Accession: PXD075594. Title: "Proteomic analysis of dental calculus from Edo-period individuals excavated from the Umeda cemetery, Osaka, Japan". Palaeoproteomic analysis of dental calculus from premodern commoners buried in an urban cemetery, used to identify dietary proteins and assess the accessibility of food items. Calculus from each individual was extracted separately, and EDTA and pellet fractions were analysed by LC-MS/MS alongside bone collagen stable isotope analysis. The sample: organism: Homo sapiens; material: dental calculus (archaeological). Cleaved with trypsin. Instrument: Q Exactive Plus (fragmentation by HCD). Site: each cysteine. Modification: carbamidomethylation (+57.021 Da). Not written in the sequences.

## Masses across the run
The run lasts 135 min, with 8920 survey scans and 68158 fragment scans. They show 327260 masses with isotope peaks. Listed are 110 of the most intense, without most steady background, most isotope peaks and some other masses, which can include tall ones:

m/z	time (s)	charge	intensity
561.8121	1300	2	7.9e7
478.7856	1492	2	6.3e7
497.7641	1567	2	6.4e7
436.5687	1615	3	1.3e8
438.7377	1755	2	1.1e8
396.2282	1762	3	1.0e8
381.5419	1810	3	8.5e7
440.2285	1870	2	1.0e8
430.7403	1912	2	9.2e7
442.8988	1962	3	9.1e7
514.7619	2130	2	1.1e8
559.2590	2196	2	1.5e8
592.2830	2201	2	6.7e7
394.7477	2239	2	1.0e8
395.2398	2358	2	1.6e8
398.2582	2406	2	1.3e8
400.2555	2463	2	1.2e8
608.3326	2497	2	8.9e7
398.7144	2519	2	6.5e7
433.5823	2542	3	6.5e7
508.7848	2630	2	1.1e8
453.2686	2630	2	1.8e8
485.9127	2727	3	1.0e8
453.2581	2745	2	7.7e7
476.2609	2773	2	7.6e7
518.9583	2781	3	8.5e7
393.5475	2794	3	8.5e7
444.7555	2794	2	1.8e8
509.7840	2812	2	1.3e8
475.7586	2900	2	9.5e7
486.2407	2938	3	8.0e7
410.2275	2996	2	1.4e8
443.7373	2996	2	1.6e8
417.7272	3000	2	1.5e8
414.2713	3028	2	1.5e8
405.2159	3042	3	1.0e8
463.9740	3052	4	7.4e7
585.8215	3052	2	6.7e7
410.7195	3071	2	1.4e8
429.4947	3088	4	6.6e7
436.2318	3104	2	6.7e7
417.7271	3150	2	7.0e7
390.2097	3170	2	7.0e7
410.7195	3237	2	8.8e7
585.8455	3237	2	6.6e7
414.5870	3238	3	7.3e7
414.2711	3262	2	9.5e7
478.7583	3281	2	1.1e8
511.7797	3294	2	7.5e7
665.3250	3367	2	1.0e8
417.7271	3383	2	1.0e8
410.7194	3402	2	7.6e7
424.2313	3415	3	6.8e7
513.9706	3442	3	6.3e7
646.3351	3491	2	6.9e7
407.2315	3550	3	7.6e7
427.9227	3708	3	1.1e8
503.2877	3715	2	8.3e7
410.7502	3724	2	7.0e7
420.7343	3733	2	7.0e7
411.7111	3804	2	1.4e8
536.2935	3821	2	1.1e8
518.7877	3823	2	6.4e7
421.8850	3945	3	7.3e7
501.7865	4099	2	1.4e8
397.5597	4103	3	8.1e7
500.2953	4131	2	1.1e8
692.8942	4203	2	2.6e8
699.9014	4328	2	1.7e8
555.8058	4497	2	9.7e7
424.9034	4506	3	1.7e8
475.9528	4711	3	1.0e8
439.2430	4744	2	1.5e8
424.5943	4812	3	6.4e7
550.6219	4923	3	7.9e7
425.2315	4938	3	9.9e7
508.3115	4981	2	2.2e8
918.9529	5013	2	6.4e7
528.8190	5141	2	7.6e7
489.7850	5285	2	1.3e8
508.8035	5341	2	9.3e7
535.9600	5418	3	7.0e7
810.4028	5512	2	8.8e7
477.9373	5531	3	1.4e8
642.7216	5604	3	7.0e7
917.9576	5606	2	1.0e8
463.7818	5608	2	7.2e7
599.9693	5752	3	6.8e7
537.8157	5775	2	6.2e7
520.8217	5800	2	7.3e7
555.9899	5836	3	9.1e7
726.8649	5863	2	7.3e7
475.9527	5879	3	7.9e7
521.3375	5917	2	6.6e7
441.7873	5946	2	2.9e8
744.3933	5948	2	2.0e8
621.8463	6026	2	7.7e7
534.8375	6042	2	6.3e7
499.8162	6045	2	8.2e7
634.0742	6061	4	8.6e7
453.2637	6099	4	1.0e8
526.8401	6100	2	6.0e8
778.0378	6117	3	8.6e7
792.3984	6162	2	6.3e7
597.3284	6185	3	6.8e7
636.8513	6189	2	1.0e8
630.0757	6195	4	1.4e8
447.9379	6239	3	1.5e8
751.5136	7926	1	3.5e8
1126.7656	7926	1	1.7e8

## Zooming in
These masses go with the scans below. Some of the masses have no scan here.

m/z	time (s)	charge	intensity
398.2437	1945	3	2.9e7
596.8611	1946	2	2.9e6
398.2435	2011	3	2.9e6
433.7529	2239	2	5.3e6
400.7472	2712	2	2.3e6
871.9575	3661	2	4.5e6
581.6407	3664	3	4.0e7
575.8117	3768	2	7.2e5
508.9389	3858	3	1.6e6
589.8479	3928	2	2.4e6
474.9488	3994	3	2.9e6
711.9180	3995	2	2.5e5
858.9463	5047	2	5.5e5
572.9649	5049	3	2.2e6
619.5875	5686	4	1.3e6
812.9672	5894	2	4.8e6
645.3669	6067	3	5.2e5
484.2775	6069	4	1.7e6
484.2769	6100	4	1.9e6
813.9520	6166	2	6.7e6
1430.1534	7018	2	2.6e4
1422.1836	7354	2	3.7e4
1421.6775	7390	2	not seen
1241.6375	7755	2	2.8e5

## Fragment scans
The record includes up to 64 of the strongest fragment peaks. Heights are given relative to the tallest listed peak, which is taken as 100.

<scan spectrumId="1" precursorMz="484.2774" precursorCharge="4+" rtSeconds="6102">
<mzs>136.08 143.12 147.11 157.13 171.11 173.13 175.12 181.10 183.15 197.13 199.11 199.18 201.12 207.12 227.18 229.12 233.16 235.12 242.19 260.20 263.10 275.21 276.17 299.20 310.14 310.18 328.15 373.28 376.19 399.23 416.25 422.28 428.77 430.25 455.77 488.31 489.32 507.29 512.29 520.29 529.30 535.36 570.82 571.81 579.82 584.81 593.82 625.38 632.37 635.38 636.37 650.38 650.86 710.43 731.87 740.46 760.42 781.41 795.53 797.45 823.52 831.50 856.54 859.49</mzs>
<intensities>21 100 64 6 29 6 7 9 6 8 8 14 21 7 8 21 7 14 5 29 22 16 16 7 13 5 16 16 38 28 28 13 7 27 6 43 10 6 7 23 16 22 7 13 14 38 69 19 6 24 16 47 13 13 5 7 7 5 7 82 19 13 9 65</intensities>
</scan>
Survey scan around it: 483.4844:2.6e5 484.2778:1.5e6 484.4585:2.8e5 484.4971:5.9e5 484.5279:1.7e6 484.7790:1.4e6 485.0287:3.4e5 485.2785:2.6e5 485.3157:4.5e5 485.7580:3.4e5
Labelled peaks: y1 = 147.11 | y2 = 260.20 | y3 = 373.28 | y4 = 488.31 | y5 = 635.38 | b4 = 512.29 | b5 = 625.38 | b7 = 859.49 | b7^2 = 430.25 | b9^2 = 529.30 | b10^2 = 593.82 | b13^2 = 781.41 | y2-18 = 242.19 | b9-18^2 = 520.29 | b10-18^2 = 584.81 | a7 = 831.50 | internal PTE-18 = 310.14 | internal PTE = 328.15 | internal IFD = 376.19
Top hit: VQRQLPHPTEIFDLIK, probability 0.99

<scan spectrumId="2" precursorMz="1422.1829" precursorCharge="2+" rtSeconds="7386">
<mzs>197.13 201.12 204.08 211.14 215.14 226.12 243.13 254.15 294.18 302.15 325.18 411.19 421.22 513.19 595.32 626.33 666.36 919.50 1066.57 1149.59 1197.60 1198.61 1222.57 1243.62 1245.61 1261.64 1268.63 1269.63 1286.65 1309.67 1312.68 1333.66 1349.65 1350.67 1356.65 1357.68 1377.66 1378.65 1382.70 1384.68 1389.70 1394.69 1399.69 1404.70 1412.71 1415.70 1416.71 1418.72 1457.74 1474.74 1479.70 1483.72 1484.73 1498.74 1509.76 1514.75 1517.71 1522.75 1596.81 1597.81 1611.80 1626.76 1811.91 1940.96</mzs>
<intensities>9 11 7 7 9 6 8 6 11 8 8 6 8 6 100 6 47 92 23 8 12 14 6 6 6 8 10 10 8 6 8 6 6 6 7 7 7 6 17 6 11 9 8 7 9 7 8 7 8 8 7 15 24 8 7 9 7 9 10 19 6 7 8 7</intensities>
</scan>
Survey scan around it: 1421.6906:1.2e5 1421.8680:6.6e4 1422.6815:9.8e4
Labelled peaks: y2 = 294.18 | y5 = 595.32 | y6 = 666.36 | y9 = 919.50 | y10 = 1066.57 | y11 = 1197.60 | y12 = 1268.63 | y13 = 1382.70 | y14 = 1483.72 | y15 = 1596.81 | y26^2 = 1356.65 | b2 = 243.13 | b4-18 = 411.19 | a2 = 215.14 | internal APG = 226.12 | internal PGV = 254.15 | internal FPG = 302.15 | internal PGVA = 325.18 | y11 iso1 = 1198.61 | y12 iso1 = 1269.63 | y14 iso1 = 1484.73 | y15 iso1 = 1597.81
Top hit: ELEGADGTEEDVLTNAMFPGVAPGFFK selected as M+2, probability 0.90

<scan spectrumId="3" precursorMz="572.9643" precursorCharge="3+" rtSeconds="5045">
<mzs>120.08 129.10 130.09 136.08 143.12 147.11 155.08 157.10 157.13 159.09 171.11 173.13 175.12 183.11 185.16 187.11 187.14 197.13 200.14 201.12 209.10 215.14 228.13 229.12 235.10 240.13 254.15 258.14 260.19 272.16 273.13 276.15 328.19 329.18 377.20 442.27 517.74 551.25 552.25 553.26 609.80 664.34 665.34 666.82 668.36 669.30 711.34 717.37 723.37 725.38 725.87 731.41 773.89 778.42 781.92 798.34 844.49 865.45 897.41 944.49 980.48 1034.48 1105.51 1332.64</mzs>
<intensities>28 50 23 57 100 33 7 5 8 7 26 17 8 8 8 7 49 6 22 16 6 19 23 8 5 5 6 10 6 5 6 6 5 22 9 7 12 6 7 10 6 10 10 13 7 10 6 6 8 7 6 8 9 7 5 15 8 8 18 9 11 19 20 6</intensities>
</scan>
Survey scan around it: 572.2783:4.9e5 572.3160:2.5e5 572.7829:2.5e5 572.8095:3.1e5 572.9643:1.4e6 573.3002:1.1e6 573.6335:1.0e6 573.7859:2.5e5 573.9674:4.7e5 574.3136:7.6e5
Labelled peaks: y1 = 147.11 | y2 = 276.15 | y3 = 377.20 | y5 = 669.30 | y6 = 798.34 | y7 = 897.41 | y8 = 1034.48 | y8^2 = 517.74 | y9 = 1105.51 | y9^2 = 553.26 | y10^2 = 609.80 | y11 = 1332.64 | y11^2 = 666.82 | y12^2 = 723.37 | y13^2 = 773.89 | b2 = 171.11 | b3 = 272.16 | y1-18 = 129.10 | y1-17 = 130.09 | y2-18 = 258.14 | b3-18 = 254.15 | a2 = 143.12 | internal IT-28 = 187.14 | internal IT-18 = 197.13 | internal IN-28 = 200.14 | internal VE-28 = 201.12 | internal AH = 209.10 | internal IT = 215.14 | internal IN = 228.13 | internal VE = 229.12 | internal TIN = 329.18 | imm. Y = 136.08
Top hit: GITINIAHVEYETEK, probability 0.99

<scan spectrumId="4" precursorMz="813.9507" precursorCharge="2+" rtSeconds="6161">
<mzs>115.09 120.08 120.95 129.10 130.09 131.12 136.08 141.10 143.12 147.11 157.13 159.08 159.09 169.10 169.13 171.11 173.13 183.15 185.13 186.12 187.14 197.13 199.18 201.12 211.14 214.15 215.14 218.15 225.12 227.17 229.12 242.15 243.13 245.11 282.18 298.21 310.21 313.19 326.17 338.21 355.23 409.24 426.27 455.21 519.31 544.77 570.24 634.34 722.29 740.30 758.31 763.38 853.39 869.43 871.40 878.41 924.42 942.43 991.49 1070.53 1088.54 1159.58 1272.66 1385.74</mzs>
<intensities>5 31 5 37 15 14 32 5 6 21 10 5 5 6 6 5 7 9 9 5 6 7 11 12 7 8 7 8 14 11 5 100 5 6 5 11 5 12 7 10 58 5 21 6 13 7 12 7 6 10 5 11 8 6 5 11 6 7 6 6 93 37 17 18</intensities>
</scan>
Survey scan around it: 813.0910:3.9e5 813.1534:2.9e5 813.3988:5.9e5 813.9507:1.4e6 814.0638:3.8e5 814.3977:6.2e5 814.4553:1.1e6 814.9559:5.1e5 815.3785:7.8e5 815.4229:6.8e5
Labelled peaks: y1 = 147.11 | y2 = 218.15 | y5 = 519.31 | y6 = 634.34 | y7 = 763.38 | y8 = 878.41 | y9 = 991.49 | y10 = 1088.54 | y10^2 = 544.77 | y11 = 1159.58 | y12 = 1272.66 | y13 = 1385.74 | b2 = 242.15 | b3 = 355.23 | y1-18 = 129.10 | y1-17 = 130.09 | y2-17 = 201.12 | y10-18 = 1070.53 | b2-17 = 225.12 | b3-17 = 338.21 | a2 = 214.15 | internal AP-28 = 141.10 | internal LA-28 = 157.13 | internal AP = 169.10 | internal PL-28 = 183.15 | internal LA = 185.13 | internal TI-28 = 187.14 | internal TI-18 = 197.13 | internal LL-28 = 199.18 | internal PL = 211.14 | internal TI = 215.14 | internal LL = 227.17 | internal LN(+0.98) = 229.12 | internal LAP = 282.18 | internal LLA = 298.21 | internal PLN(+0.98) = 326.17 | internal QLLA = 426.27 | internal PLN(+0.98)E = 455.21 | internal PLN(+0.98)EN(+0.98) = 570.24
Top hit: IQLLAPLN(+0.98)EN(+0.98)STIAK, probability 0.99

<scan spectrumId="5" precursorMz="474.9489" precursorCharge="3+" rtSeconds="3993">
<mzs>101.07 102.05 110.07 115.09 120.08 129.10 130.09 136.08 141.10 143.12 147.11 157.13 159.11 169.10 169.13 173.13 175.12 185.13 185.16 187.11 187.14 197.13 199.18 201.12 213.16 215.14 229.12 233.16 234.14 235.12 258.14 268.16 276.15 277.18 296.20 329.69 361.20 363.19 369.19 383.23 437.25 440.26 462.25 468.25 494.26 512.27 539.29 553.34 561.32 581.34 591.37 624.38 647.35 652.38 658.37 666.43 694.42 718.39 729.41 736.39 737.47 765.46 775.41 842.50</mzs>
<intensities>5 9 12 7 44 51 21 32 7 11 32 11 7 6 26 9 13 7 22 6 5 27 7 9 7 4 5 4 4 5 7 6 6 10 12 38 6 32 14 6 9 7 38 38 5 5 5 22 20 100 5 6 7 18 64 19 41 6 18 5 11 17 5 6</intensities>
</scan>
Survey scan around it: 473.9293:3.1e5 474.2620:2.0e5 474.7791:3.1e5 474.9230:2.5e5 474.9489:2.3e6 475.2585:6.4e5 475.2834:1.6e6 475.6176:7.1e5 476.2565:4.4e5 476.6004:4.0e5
Labelled peaks: y1 = 147.11 | y2 = 276.15 | y3 = 363.19 | y4 = 462.25 | y5 = 561.32 | y6 = 658.37 | y6^2 = 329.69 | y7 = 729.41 | y8 = 842.50 | b3 = 369.19 | b4 = 468.25 | b5 = 581.34 | b6 = 694.42 | b7 = 765.46 | b7^2 = 383.23 | y1-18 = 129.10 | y1-17 = 130.09 | y2-18 = 258.14 | a5 = 553.34 | a6 = 666.43 | internal AP-28 = 141.10 | internal IA-28 = 157.13 | internal VS-28 = 159.11 | internal AP = 169.10 | internal PV-28 = 169.13 | internal IA = 185.13 | internal VI-28 = 185.16 | internal VS = 187.11 | internal PV = 197.13 | internal VI = 213.16 | internal APV = 268.16 | internal PVV = 296.20 | internal PVVSE = 512.27 | imm. E = 102.05
Top hit: PRDVIIAPVVSEK, probability 0.99

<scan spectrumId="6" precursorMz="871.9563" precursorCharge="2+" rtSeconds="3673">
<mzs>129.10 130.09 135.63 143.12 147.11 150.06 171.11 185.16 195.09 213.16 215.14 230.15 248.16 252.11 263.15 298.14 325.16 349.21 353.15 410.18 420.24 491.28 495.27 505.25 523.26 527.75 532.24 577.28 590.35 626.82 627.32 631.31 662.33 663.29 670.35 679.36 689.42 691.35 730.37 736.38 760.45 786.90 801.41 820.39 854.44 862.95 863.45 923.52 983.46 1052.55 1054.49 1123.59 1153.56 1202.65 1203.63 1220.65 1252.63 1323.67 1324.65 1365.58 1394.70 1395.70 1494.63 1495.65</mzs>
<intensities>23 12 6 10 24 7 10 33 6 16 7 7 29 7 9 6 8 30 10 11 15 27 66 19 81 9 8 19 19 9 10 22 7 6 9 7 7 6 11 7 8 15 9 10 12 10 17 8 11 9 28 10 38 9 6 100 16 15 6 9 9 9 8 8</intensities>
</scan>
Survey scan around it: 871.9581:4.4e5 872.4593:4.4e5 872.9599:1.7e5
Labelled peaks: y1 = 147.11 | y2 = 248.16 | y3 = 349.21 | y4 = 420.24 | y5 = 491.28 | y6 = 590.35 | y7 = 689.42 | y8 = 760.45 | y9 = 923.52 | y10 = 1052.55 | y11 = 1123.59 | y12 = 1220.65 | y13^2 = 679.36 | y15^2 = 736.38 | y16^2 = 786.90 | b2 = 171.11 | b6 = 523.26 | b8 = 691.35 | b9 = 820.39 | b10 = 983.46 | b11 = 1054.49 | b11^2 = 527.75 | b12 = 1153.56 | b12^2 = 577.28 | b13 = 1252.63 | b13^2 = 626.82 | b14 = 1323.67 | b14^2 = 662.33 | b15 = 1394.70 | y1-18 = 129.10 | y1-17 = 130.09 | y2-18 = 230.15 | y13-18^2 = 670.35 | b6-18 = 505.25 | a2 = 143.12 | a6 = 495.27 | precursor-18^2 = 862.95 | internal GH = 195.09 | internal IT = 215.14 | internal GGH = 252.11 | internal PAE = 298.14 | internal TGGH = 353.15 | internal PAEYA = 532.24 | internal PAEYAV = 631.31 | b13^2 iso1 = 627.32 | precursor-18^2 iso1 = 863.45 | b15 iso1 = 1395.70
Top hit: GITGGHPAEYAVVAATTK, probability 0.99

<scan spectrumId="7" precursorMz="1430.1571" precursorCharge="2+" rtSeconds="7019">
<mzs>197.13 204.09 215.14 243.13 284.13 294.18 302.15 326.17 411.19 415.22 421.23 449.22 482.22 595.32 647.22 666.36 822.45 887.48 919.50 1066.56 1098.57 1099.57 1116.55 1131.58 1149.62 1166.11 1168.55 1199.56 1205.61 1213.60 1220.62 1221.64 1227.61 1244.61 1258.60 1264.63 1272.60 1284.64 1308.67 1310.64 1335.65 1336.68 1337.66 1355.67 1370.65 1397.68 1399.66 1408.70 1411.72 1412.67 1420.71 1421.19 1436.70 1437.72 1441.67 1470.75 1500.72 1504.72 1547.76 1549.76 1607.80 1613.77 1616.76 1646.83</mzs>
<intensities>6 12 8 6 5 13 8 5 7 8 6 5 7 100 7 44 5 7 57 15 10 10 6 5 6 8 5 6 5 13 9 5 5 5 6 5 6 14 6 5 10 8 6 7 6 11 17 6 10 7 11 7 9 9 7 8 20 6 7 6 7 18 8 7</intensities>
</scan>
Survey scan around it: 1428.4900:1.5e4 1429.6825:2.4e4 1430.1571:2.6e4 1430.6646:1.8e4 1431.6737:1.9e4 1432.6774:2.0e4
Labelled peaks: y2 = 294.18 | y5 = 595.32 | y6 = 666.36 | y8 = 822.45 | y9 = 919.50 | y10 = 1066.56 | y11 = 1213.60 | y12 = 1284.64 | y13 = 1399.66 | y14 = 1500.72 | b2 = 243.13 | y14-64 = 1436.70 | b4-18 = 411.19 | b5-18 = 482.22 | a2 = 215.14 | internal FPG = 302.15 | y14-64 iso1 = 1437.72
Top hit: ELEGADGTEEDVLTN(+0.98)AM(+15.99)FPGVAPGFFK selected as M+1, probability 0.90

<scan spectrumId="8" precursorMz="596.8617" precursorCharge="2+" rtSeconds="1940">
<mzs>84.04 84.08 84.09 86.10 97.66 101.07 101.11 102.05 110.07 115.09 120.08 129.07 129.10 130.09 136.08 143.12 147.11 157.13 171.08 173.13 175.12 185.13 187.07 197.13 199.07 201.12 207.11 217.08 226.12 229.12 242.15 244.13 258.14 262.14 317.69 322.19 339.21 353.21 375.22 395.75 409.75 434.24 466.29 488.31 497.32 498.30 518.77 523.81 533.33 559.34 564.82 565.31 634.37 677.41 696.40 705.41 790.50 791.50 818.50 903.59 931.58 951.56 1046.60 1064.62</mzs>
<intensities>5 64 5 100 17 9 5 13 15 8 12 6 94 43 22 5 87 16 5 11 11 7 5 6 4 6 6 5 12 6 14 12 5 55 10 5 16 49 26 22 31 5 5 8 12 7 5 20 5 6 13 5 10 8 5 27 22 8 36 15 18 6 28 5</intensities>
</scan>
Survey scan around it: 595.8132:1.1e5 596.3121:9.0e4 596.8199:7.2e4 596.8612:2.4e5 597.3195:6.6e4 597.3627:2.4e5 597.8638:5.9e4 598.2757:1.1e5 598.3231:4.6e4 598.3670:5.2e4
Labelled peaks: y1 = 147.11 | y2 = 262.14 | y3 = 375.22 | y4 = 488.31 | y5 = 559.34 | y6 = 696.40 | b2 = 129.07 | b3 = 242.15 | b5 = 497.32 | b6 = 634.37 | b6^2 = 317.69 | b7 = 705.41 | b7^2 = 353.21 | b8 = 818.50 | b8^2 = 409.75 | b9 = 931.58 | b9^2 = 466.29 | b10 = 1046.60 | b10^2 = 523.81 | y1-18 = 129.10 | y1-17 = 130.09 | y2-18 = 244.13 | a2 = 101.07 | a8 = 790.50 | a9 = 903.59 | internal AI-28 = 157.13 | internal AI = 185.13 | internal LD-28 = 201.12 | internal LD = 229.12 | imm. K-17 = 84.08 | imm. L/I = 86.10 | imm. K = 101.11 | imm. H = 110.07
Top hit: GAIVRHAILDK, probability 0.99

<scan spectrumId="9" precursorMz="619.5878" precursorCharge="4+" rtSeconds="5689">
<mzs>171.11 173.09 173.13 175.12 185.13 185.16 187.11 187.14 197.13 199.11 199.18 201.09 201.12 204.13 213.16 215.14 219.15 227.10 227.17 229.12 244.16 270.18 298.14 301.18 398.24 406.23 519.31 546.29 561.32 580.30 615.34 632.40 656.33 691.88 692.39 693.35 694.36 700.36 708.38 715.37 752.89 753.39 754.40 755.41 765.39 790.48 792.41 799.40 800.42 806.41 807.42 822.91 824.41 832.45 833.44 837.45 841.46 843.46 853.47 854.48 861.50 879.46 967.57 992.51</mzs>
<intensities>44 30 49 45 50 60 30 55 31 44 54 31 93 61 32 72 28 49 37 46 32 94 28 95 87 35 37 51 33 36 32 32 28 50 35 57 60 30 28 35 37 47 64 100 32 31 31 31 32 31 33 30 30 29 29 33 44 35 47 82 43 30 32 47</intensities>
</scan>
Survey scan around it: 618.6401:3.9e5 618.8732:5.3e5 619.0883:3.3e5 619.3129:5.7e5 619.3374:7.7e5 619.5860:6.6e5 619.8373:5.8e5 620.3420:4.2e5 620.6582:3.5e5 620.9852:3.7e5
Labelled peaks: y2 = 204.13 | y3 = 301.18 | y6 = 546.29 | y7 = 693.35 | y8 = 792.41 | y10 = 992.51 | b11^2 = 691.88 | b14^2 = 841.46 | b14^3 = 561.32 | y2-17 = 187.11 | b14-18^2 = 832.45 | y7 iso1 = 694.36
Top hit: KIQRFLSQPFHVAEVFTGSPGK selected as M+2, probability 0.90

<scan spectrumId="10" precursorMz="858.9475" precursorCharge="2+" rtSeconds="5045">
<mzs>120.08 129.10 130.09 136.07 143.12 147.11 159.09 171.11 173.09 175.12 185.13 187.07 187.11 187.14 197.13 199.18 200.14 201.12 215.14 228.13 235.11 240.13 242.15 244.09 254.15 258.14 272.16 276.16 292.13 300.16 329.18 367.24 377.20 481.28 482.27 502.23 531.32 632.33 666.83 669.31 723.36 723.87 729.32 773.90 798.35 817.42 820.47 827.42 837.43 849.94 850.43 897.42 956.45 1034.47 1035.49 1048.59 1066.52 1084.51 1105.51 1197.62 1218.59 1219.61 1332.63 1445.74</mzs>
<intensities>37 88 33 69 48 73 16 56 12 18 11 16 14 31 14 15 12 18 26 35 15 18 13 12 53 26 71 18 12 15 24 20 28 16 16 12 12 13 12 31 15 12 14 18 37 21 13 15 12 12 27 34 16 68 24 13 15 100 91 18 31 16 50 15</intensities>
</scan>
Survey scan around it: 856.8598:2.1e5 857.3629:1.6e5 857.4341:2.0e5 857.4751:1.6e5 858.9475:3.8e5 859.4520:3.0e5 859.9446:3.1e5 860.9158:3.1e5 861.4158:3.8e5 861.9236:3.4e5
Same neutral mass as scan 3, in a different charge state and at about the same time. Recurring here: scan 3's y6, y7, y8, y9, y11, y11^2, y12^2 and y13^2.
Labelled peaks: y1 = 147.11 | y2 = 276.16 | y3 = 377.20 | y5 = 669.31 | y6 = 798.35 | y7 = 897.42 | y8 = 1034.47 | y9 = 1105.51 | y10 = 1218.59 | y11 = 1332.63 | y11^2 = 666.83 | y12 = 1445.74 | y12^2 = 723.36 | y13^2 = 773.90 | b2 = 171.11 | b3 = 272.16 | b8 = 820.47 | b10 = 1048.59 | y1-18 = 129.10 | y1-17 = 130.09 | y2-18 = 258.14 | b3-18 = 254.15 | b4-18 = 367.24 | b5-18 = 481.28 | b5-17 = 482.27 | a2 = 143.12 | precursor-18^2 = 849.94 | precursor-17^2 = 850.43 | internal IA = 185.13 | internal IT-28 = 187.14 | internal IT-18 = 197.13 | internal IN-28 = 200.14 | internal IT = 215.14 | internal IN = 228.13 | internal TIN = 329.18 | imm. Y = 136.07
Top hit: GITINIAHVEYETEK, probability 0.99

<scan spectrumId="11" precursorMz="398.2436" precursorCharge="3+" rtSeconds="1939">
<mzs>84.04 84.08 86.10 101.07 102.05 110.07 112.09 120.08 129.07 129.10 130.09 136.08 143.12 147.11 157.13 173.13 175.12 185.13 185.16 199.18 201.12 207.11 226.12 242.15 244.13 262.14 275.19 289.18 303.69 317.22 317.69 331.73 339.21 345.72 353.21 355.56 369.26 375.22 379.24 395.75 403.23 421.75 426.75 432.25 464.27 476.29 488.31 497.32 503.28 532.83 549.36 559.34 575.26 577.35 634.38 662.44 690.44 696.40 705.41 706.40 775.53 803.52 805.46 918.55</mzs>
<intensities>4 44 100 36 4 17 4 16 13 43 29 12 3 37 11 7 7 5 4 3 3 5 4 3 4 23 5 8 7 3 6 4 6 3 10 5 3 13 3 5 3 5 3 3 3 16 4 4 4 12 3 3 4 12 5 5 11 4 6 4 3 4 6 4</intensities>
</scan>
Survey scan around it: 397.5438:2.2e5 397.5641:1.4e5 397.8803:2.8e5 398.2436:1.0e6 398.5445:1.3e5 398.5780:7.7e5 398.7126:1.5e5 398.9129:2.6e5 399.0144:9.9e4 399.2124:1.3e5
Same neutral mass as scan 8, in a different charge state and at about the same time. The peaks in common include that scan's b7, b7^2, y1, y2, y3, y4, y5 and y6.
Labelled peaks: y1 = 147.11 | y2 = 262.14 | y3 = 375.22 | y4 = 488.31 | y5 = 559.34 | y6 = 696.40 | y7^2 = 426.75 | y8^2 = 476.29 | y9^2 = 532.83 | y9^3 = 355.56 | y10^3 = 379.24 | b2 = 129.07 | b3 = 242.15 | b5 = 497.32 | b6 = 634.38 | b6^2 = 317.69 | b7 = 705.41 | b7^2 = 353.21 | y1-18 = 129.10 | y1-17 = 130.09 | y2-18 = 244.13 | a2 = 101.07 | internal AI-28 = 157.13 | internal AI = 185.13 | internal IVR = 369.26 | internal VRHA = 464.27 | imm. K-17 = 84.08 | imm. L/I = 86.10 | imm. H = 110.07 | imm. R-17 = 112.09
Top hit: GAIVRHAILDK, probability 0.99

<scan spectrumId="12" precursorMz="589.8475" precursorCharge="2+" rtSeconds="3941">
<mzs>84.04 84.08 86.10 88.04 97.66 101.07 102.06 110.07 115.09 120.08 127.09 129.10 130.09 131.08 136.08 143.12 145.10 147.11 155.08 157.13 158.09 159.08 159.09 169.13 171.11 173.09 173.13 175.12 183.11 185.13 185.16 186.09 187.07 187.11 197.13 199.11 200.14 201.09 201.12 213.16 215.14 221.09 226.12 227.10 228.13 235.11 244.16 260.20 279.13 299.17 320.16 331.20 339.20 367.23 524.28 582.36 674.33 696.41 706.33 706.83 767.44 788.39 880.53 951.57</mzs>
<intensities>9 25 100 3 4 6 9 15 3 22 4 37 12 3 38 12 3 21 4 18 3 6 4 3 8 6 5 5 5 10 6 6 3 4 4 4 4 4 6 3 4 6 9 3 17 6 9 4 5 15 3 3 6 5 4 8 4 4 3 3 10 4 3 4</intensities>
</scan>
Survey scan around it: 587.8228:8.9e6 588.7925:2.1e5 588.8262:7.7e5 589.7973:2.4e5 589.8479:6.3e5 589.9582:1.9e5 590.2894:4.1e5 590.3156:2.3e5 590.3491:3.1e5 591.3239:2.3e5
Labelled peaks: y1 = 147.11 | y2 = 244.16 | y5 = 582.36 | y6 = 696.41 | y7 = 767.44 | y8 = 880.53 | y9 = 951.57 | b2 = 228.13 | b3 = 299.17 | y1-18 = 129.10 | y1-17 = 130.09 | a2 = 200.14 | internal PQL = 339.20 | imm. Q-17 = 84.04 | imm. K-17 = 84.08 | imm. L/I = 86.10 | imm. Q = 101.07
Top hit: INAIANPQLPK, probability 0.80; else INALANPQLPK, probability 0.15
Mass alone cannot separate the I and L versions.

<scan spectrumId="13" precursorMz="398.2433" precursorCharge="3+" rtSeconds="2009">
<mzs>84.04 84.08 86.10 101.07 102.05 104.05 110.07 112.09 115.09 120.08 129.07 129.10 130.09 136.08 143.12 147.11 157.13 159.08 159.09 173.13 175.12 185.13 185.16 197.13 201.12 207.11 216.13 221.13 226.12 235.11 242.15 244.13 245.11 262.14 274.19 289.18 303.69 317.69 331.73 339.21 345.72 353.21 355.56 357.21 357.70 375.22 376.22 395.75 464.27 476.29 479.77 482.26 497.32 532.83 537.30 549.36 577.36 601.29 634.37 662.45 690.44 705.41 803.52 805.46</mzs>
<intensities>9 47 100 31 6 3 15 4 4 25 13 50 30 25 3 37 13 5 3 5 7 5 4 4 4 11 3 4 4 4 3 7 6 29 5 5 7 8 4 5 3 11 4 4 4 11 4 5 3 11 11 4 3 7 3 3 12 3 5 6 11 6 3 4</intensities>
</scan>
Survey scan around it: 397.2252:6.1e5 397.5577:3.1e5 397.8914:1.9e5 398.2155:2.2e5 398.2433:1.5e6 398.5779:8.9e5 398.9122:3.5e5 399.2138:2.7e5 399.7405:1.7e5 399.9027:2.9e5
The same neutral mass as scan 8, at another charge. Recurring here: scan 8's b5, b6, b6^2, b7, b7^2, y1, y2 and y3.
Labelled peaks: y1 = 147.11 | y2 = 262.14 | y3 = 375.22 | y8^2 = 476.29 | y9^2 = 532.83 | y9^3 = 355.56 | b2 = 129.07 | b3 = 242.15 | b5 = 497.32 | b6 = 634.37 | b6^2 = 317.69 | b7 = 705.41 | b7^2 = 353.21 | y1-18 = 129.10 | y1-17 = 130.09 | y2-18 = 244.13 | y2-17 = 245.11 | y3-18 = 357.21 | a2 = 101.07 | internal AI-28 = 157.13 | internal AI = 185.13 | internal VRHA = 464.27 | imm. K-17 = 84.08 | imm. L/I = 86.10 | imm. H = 110.07 | imm. R-17 = 112.09
Top hit: GAIVRHAILDK, probability 0.99

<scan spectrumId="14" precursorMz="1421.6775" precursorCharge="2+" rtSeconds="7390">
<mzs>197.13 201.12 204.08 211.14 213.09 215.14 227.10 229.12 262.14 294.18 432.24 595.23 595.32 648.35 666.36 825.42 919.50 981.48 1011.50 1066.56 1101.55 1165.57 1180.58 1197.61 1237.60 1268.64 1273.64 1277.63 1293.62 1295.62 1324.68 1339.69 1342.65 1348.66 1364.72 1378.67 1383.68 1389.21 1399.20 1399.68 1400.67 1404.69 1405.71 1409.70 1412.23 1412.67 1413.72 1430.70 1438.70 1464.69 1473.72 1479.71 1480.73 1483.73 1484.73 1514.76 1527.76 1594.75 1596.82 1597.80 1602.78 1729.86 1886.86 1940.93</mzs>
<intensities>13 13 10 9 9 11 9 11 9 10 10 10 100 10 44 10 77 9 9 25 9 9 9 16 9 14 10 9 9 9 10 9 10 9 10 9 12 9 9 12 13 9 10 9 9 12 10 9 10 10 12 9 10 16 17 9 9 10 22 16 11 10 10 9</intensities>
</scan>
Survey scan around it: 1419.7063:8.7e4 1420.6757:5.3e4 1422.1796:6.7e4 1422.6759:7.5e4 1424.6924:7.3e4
Labelled peaks: y2 = 294.18 | y5 = 595.32 | y6 = 666.36 | y9 = 919.50 | y10 = 1066.56 | y11 = 1197.61 | y12 = 1268.64 | y14 = 1483.73 | y15 = 1596.82 | y11-17 = 1180.58 | a2 = 215.14 | y14 iso1 = 1484.73
Top hit: ELEGADGTEEDVLTNAMFPGVAPGFFK selected as M+1, probability 0.50; else ELEGADGTEEDVLTN(+0.98)AMFPGVAPGFFK, probability 0.35
Either deamidation, or the instrument picked a heavier isotope.

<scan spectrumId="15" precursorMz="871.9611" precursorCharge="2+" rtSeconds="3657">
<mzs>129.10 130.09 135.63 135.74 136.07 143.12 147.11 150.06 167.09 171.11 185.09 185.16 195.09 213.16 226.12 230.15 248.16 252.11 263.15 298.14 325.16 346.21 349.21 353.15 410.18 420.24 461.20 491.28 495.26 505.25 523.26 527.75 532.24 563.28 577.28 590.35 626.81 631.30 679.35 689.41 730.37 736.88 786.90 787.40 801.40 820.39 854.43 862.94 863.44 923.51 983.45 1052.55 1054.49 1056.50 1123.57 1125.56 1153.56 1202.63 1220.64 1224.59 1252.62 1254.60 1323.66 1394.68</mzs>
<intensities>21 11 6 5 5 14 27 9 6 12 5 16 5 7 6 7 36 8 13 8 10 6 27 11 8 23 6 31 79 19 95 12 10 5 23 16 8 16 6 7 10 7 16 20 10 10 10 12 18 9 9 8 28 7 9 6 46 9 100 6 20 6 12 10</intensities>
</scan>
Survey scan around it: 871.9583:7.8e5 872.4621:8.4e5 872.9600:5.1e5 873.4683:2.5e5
Same precursor as scan 6 and at about the same time. Recurring here: that scan's y5, y6, y7, y9, y10, y12, y13^2 and y16^2.
Labelled peaks: y1 = 147.11 | y2 = 248.16 | y3 = 349.21 | y4 = 420.24 | y5 = 491.28 | y6 = 590.35 | y7 = 689.41 | y9 = 923.51 | y10 = 1052.55 | y12 = 1220.64 | y13^2 = 679.35 | y16^2 = 786.90 | b2 = 171.11 | b6 = 523.26 | b9 = 820.39 | b10 = 983.45 | b11 = 1054.49 | b11^2 = 527.75 | b12 = 1153.56 | b12^2 = 577.28 | b13 = 1252.62 | b13^2 = 626.81 | b14 = 1323.66 | y1-18 = 129.10 | y1-17 = 130.09 | y2-18 = 230.15 | y12-18 = 1202.63 | b6-18 = 505.25 | a2 = 143.12 | a6 = 495.26 | a12 = 1125.56 | precursor-18^2 = 862.94 | precursor-17^2 = 863.44 | internal GH-28 = 167.09 | internal GH = 195.09 | internal GGH = 252.11 | internal PAE = 298.14 | internal TGGH = 353.15 | internal PAEY = 461.20 | internal PAEYA = 532.24 | internal PAEYAV = 631.30 | imm. Y = 136.07 | y16^2 iso1 = 787.40
Top hit: GITGGHPAEYAVVAATTK, probability 0.99

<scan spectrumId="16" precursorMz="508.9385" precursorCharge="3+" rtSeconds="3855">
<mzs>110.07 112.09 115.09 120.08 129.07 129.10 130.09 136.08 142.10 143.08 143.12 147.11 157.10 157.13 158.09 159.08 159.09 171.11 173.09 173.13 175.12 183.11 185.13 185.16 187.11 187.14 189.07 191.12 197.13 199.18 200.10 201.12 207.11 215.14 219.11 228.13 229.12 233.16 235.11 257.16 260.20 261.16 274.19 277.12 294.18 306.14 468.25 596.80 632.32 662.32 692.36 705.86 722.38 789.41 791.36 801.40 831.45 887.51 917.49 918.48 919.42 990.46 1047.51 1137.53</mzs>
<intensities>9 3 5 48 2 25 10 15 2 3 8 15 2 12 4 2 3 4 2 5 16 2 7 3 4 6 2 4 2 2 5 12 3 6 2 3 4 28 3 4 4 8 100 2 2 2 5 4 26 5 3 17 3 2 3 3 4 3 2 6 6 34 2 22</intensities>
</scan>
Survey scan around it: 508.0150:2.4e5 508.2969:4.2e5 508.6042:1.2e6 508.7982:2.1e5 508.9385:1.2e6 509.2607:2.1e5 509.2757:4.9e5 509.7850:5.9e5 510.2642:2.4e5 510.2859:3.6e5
Labelled peaks: y1 = 175.12 | y2 = 274.19 | y6 = 722.38 | y8^2 = 468.25 | y10^2 = 596.80 | y11^2 = 632.32 | y12^2 = 705.86 | b2 = 261.16 | y1-17 = 158.09 | y2-17 = 257.16 | y8-18 = 917.49 | y8-17 = 918.48 | a2 = 233.16 | internal GL-28 = 143.12 | internal GL = 171.11 | internal FA-28 = 191.12 | internal AQ = 200.10 | internal FA = 219.11 | imm. R-17 = 112.09 | imm. F = 120.08 | imm. Y = 136.08
Top hit: IFAQEGRGLYDVR selected as M+1, probability 0.99

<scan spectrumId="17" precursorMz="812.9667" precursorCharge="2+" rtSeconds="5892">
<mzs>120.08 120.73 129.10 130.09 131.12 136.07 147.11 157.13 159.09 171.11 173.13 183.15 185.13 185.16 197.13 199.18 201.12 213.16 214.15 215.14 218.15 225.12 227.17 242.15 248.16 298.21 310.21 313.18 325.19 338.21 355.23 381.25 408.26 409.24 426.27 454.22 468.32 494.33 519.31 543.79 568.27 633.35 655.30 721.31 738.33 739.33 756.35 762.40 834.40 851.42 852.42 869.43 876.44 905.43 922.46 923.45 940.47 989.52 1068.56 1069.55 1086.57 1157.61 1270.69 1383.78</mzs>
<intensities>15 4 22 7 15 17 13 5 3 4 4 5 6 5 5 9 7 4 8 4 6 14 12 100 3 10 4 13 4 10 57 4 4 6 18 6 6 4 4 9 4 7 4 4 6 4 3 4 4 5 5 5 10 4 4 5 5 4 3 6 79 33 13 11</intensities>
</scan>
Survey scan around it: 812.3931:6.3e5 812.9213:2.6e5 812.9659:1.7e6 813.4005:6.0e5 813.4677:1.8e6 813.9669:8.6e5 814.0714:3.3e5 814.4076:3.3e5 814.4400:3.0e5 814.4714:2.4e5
Relative to scan 4, this peptide measures about 1.97 Da lighter. Shared peaks include scan 4's b2, b3, y1, y2 and y5. Shifted by that mass, divided by the ion's charge: that scan's y8 to 876.44, y9 to 989.52, y10 to 1086.57, y10^2 to 543.79, y11 to 1157.61.
Labelled peaks: y1 = 147.11 | y2 = 218.15 | y5 = 519.31 | y6 = 633.35 | y7 = 762.40 | y8 = 876.44 | y9 = 989.52 | y10 = 1086.57 | y10^2 = 543.79 | y11 = 1157.61 | y12 = 1270.69 | y13 = 1383.78 | b2 = 242.15 | b3 = 355.23 | b4 = 468.32 | y1-18 = 129.10 | y1-17 = 130.09 | y2-17 = 201.12 | y10-18 = 1068.56 | y10-17 = 1069.55 | b2-17 = 225.12 | b3-17 = 338.21 | a2 = 214.15 | internal LA-28 = 157.13 | internal LA = 185.13 | internal TI-18 = 197.13 | internal LL-28 = 199.18 | internal TI = 215.14 | internal LL = 227.17 | internal LLA = 298.21 | internal PLN = 325.19 | internal QLLA = 426.27 | internal PLNE = 454.22 | internal PLNEN = 568.27 | internal PLNENS = 655.30
Top hit: IQLLAPLNENSTIAK, probability 0.99

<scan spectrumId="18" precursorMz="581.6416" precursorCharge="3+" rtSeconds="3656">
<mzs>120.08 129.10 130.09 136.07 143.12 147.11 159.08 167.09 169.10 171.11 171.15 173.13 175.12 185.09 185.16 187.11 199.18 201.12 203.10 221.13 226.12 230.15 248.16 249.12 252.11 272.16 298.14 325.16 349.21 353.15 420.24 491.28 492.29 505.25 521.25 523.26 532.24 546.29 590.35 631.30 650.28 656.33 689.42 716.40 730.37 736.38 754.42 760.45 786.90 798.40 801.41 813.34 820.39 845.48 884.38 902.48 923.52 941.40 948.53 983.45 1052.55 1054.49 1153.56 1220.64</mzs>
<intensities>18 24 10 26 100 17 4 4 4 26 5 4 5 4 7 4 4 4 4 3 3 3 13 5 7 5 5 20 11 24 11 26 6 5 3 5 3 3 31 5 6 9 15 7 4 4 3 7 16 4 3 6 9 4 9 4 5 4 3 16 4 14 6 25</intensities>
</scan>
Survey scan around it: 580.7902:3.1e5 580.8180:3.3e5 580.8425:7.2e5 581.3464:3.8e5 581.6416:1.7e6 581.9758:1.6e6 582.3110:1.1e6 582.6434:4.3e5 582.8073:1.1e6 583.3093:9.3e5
The same neutral mass as scan 15, at another charge and at about the same time. The peaks in common include that scan's y4, y5, y6, y7, y9, y10, y12 and y16^2.
Labelled peaks: y1 = 147.11 | y2 = 248.16 | y3 = 349.21 | y4 = 420.24 | y5 = 491.28 | y6 = 590.35 | y7 = 689.42 | y8 = 760.45 | y9 = 923.52 | y10 = 1052.55 | y12 = 1220.64 | y15^2 = 736.38 | y16^2 = 786.90 | b2 = 171.11 | b3 = 272.16 | b6 = 523.26 | b9 = 820.39 | b10 = 983.45 | b11 = 1054.49 | b12 = 1153.56 | y1-18 = 129.10 | y1-17 = 130.09 | y2-18 = 230.15 | b6-18 = 505.25 | a2 = 143.12 | internal TG = 159.08 | internal PA = 169.10 | internal TT-18 = 185.09 | internal TT = 203.10 | internal GGH = 252.11 | internal PAE = 298.14 | internal TGGH = 353.15 | internal PAEYAV = 631.30 | imm. Y = 136.07
Top hit: GITGGHPAEYAVVAATTK, probability 0.99

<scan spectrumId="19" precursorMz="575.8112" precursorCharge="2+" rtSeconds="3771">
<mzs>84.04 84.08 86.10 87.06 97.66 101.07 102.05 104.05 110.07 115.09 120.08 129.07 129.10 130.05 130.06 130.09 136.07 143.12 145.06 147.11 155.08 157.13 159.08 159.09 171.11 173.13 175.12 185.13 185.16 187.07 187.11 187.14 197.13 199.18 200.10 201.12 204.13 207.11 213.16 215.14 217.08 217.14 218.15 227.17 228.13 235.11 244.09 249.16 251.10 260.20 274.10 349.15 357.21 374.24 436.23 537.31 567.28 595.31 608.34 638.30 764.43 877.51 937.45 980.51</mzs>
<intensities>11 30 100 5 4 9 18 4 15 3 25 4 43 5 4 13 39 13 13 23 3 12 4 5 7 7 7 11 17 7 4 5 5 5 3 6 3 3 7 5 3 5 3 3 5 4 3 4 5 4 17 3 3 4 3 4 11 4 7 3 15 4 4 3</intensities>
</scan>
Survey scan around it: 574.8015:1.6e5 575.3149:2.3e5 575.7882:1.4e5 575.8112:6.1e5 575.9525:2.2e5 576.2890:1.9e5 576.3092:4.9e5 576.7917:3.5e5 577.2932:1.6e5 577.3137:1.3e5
Labelled peaks: no assignments
Top hit: unassigned

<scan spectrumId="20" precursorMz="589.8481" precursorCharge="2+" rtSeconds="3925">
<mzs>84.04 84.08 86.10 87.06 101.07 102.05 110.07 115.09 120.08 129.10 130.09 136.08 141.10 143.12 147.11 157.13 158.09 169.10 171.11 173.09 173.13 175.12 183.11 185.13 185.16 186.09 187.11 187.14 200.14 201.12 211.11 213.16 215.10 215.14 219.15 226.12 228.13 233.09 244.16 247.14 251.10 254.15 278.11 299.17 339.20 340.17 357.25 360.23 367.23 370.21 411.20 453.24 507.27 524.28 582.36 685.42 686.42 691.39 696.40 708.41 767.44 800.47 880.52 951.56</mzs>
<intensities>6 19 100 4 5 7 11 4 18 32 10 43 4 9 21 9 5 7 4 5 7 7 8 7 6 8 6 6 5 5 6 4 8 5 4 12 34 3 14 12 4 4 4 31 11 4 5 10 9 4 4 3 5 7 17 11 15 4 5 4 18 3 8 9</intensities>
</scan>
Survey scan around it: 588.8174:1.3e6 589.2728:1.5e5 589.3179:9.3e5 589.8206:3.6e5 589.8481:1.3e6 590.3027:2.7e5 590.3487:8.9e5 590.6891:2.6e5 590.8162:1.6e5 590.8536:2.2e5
Labelled peaks: y1 = 147.11 | y2 = 244.16 | y3 = 357.25 | y5 = 582.36 | y6 = 696.40 | y7 = 767.44 | y8 = 880.52 | y9 = 951.56 | b2 = 228.13 | b3 = 299.17 | y1-18 = 129.10 | y1-17 = 130.09 | b2-17 = 211.11 | a2 = 200.14 | internal AI-28 = 157.13 | internal NA-28 = 158.09 | internal AI = 185.13 | internal NA = 186.09 | internal PQ = 226.12 | internal PQL = 339.20 | internal NAIA = 370.21 | internal NPQL = 453.24 | imm. Q-17 = 84.04 | imm. K-17 = 84.08 | imm. L/I = 86.10 | imm. N = 87.06 | imm. Q = 101.07
Top hit: INAIANPQLPK, probability 0.80; else INALANPQLPK, probability 0.15
Mass alone cannot separate the I and L versions.

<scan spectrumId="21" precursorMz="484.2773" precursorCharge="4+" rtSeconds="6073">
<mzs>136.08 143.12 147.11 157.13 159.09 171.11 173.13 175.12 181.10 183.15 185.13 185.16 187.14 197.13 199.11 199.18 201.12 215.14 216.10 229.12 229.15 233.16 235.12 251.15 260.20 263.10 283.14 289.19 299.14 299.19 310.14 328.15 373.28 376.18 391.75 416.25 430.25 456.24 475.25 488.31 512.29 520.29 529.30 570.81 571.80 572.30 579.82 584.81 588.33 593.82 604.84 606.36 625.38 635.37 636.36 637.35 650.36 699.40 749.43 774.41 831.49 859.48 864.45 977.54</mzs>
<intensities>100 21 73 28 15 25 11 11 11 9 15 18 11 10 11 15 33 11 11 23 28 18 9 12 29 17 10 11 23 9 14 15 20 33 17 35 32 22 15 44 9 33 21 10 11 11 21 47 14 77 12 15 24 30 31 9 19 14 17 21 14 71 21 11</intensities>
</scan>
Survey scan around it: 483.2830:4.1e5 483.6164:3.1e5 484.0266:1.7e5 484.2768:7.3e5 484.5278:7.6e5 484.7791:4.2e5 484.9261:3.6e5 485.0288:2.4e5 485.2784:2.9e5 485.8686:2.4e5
The same precursor as scan 1 and at about the same time. The peaks in common include scan 1's b7^2, b9^2, b10^2, y1, y2, y3, y4 and y5.
Labelled peaks: y1 = 147.11 | y2 = 260.20 | y3 = 373.28 | y3^2 = 187.14 | y4 = 488.31 | y5 = 635.37 | b4 = 512.29 | b5 = 625.38 | b7 = 859.48 | b7^2 = 430.25 | b9^2 = 529.30 | b10^2 = 593.82 | b11^2 = 650.36 | b9-18^2 = 520.29 | b10-18^2 = 584.81 | a7 = 831.49 | internal PTE-18 = 310.14 | internal PTE = 328.15 | internal IFD = 376.18
Top hit: VQRQLPHPTEIFDLIK, probability 0.99

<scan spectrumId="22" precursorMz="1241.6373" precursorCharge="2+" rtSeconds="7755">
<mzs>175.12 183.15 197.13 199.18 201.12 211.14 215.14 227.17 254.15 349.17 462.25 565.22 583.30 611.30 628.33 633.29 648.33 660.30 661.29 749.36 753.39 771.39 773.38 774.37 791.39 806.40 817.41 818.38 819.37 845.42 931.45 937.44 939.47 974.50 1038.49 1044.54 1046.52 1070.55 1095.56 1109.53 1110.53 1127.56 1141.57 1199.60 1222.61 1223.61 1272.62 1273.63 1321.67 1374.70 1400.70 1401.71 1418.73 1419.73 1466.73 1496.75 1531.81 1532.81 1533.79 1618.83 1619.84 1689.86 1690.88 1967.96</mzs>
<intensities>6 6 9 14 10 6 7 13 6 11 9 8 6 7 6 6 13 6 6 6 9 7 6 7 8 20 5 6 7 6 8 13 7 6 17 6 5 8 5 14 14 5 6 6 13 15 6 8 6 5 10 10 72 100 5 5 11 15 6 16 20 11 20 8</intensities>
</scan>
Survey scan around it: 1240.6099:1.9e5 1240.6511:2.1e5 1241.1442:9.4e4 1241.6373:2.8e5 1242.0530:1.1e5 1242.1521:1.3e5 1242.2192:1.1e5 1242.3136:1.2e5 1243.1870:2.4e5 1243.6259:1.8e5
Labelled peaks: y3 = 349.17 | y4 = 462.25 | y5 = 648.33 | y7 = 806.40 | y8 = 937.44 | y9 = 1038.49 | y10 = 1109.53 | y11 = 1222.61 | y12 = 1321.67 | y13 = 1418.73 | y14 = 1531.81 | y15 = 1618.83 | y16 = 1689.86 | b2 = 227.17 | b6 = 628.33 | b7 = 791.39 | y13-18 = 1400.70 | y13-17 = 1401.71 | b6-17 = 611.30 | b7-18 = 773.38 | b9-18 = 931.45 | b10-18 = 1044.54 | b11-18 = 1141.57 | a2 = 199.18 | internal LP-28 = 183.15 | internal PV = 197.13 | internal SL = 201.12 | internal LP = 211.14 | y10 iso1 = 1110.53 | y11 iso1 = 1223.61 | y13 iso1 = 1419.73 | y14 iso1 = 1532.81 | y15 iso1 = 1619.84 | y16 iso1 = 1690.88
Top hit: LIASENYASLPVLATMGTWLSDK selected as M+2, probability 0.99

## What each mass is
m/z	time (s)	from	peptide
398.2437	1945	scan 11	GAIVRHAILDK
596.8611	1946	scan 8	GAIVRHAILDK
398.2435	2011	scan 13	GAIVRHAILDK
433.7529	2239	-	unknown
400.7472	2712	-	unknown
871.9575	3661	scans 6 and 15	GITGGHPAEYAVVAATTK
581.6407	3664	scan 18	GITGGHPAEYAVVAATTK
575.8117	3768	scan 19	unknown
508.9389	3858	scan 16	IFAQEGRGLYDVR selected as M+1
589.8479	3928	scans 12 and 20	INAIANPQLPK (I or L uncertain)
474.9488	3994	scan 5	PRDVIIAPVVSEK
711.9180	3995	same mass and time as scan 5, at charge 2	PRDVIIAPVVSEK
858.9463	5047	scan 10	GITINIAHVEYETEK
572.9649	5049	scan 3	GITINIAHVEYETEK
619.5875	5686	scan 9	KIQRFLSQPFHVAEVFTGSPGK selected as M+2
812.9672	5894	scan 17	IQLLAPLNENSTIAK
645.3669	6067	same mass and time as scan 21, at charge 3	VQRQLPHPTEIFDLIK
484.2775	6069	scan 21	VQRQLPHPTEIFDLIK
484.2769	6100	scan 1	VQRQLPHPTEIFDLIK
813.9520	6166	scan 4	IQLLAPLN(+0.98)EN(+0.98)STIAK
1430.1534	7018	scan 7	ELEGADGTEEDVLTN(+0.98)AM(+15.99)FPGVAPGFFK selected as M+1
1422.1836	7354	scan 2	ELEGADGTEEDVLTNAMFPGVAPGFFK selected as M+2
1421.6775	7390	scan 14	ELEGADGTEEDVLTNAMFPGVAPGFFK selected as M+1 (uncertain)
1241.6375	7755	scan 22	LIASENYASLPVLATMGTWLSDK selected as M+2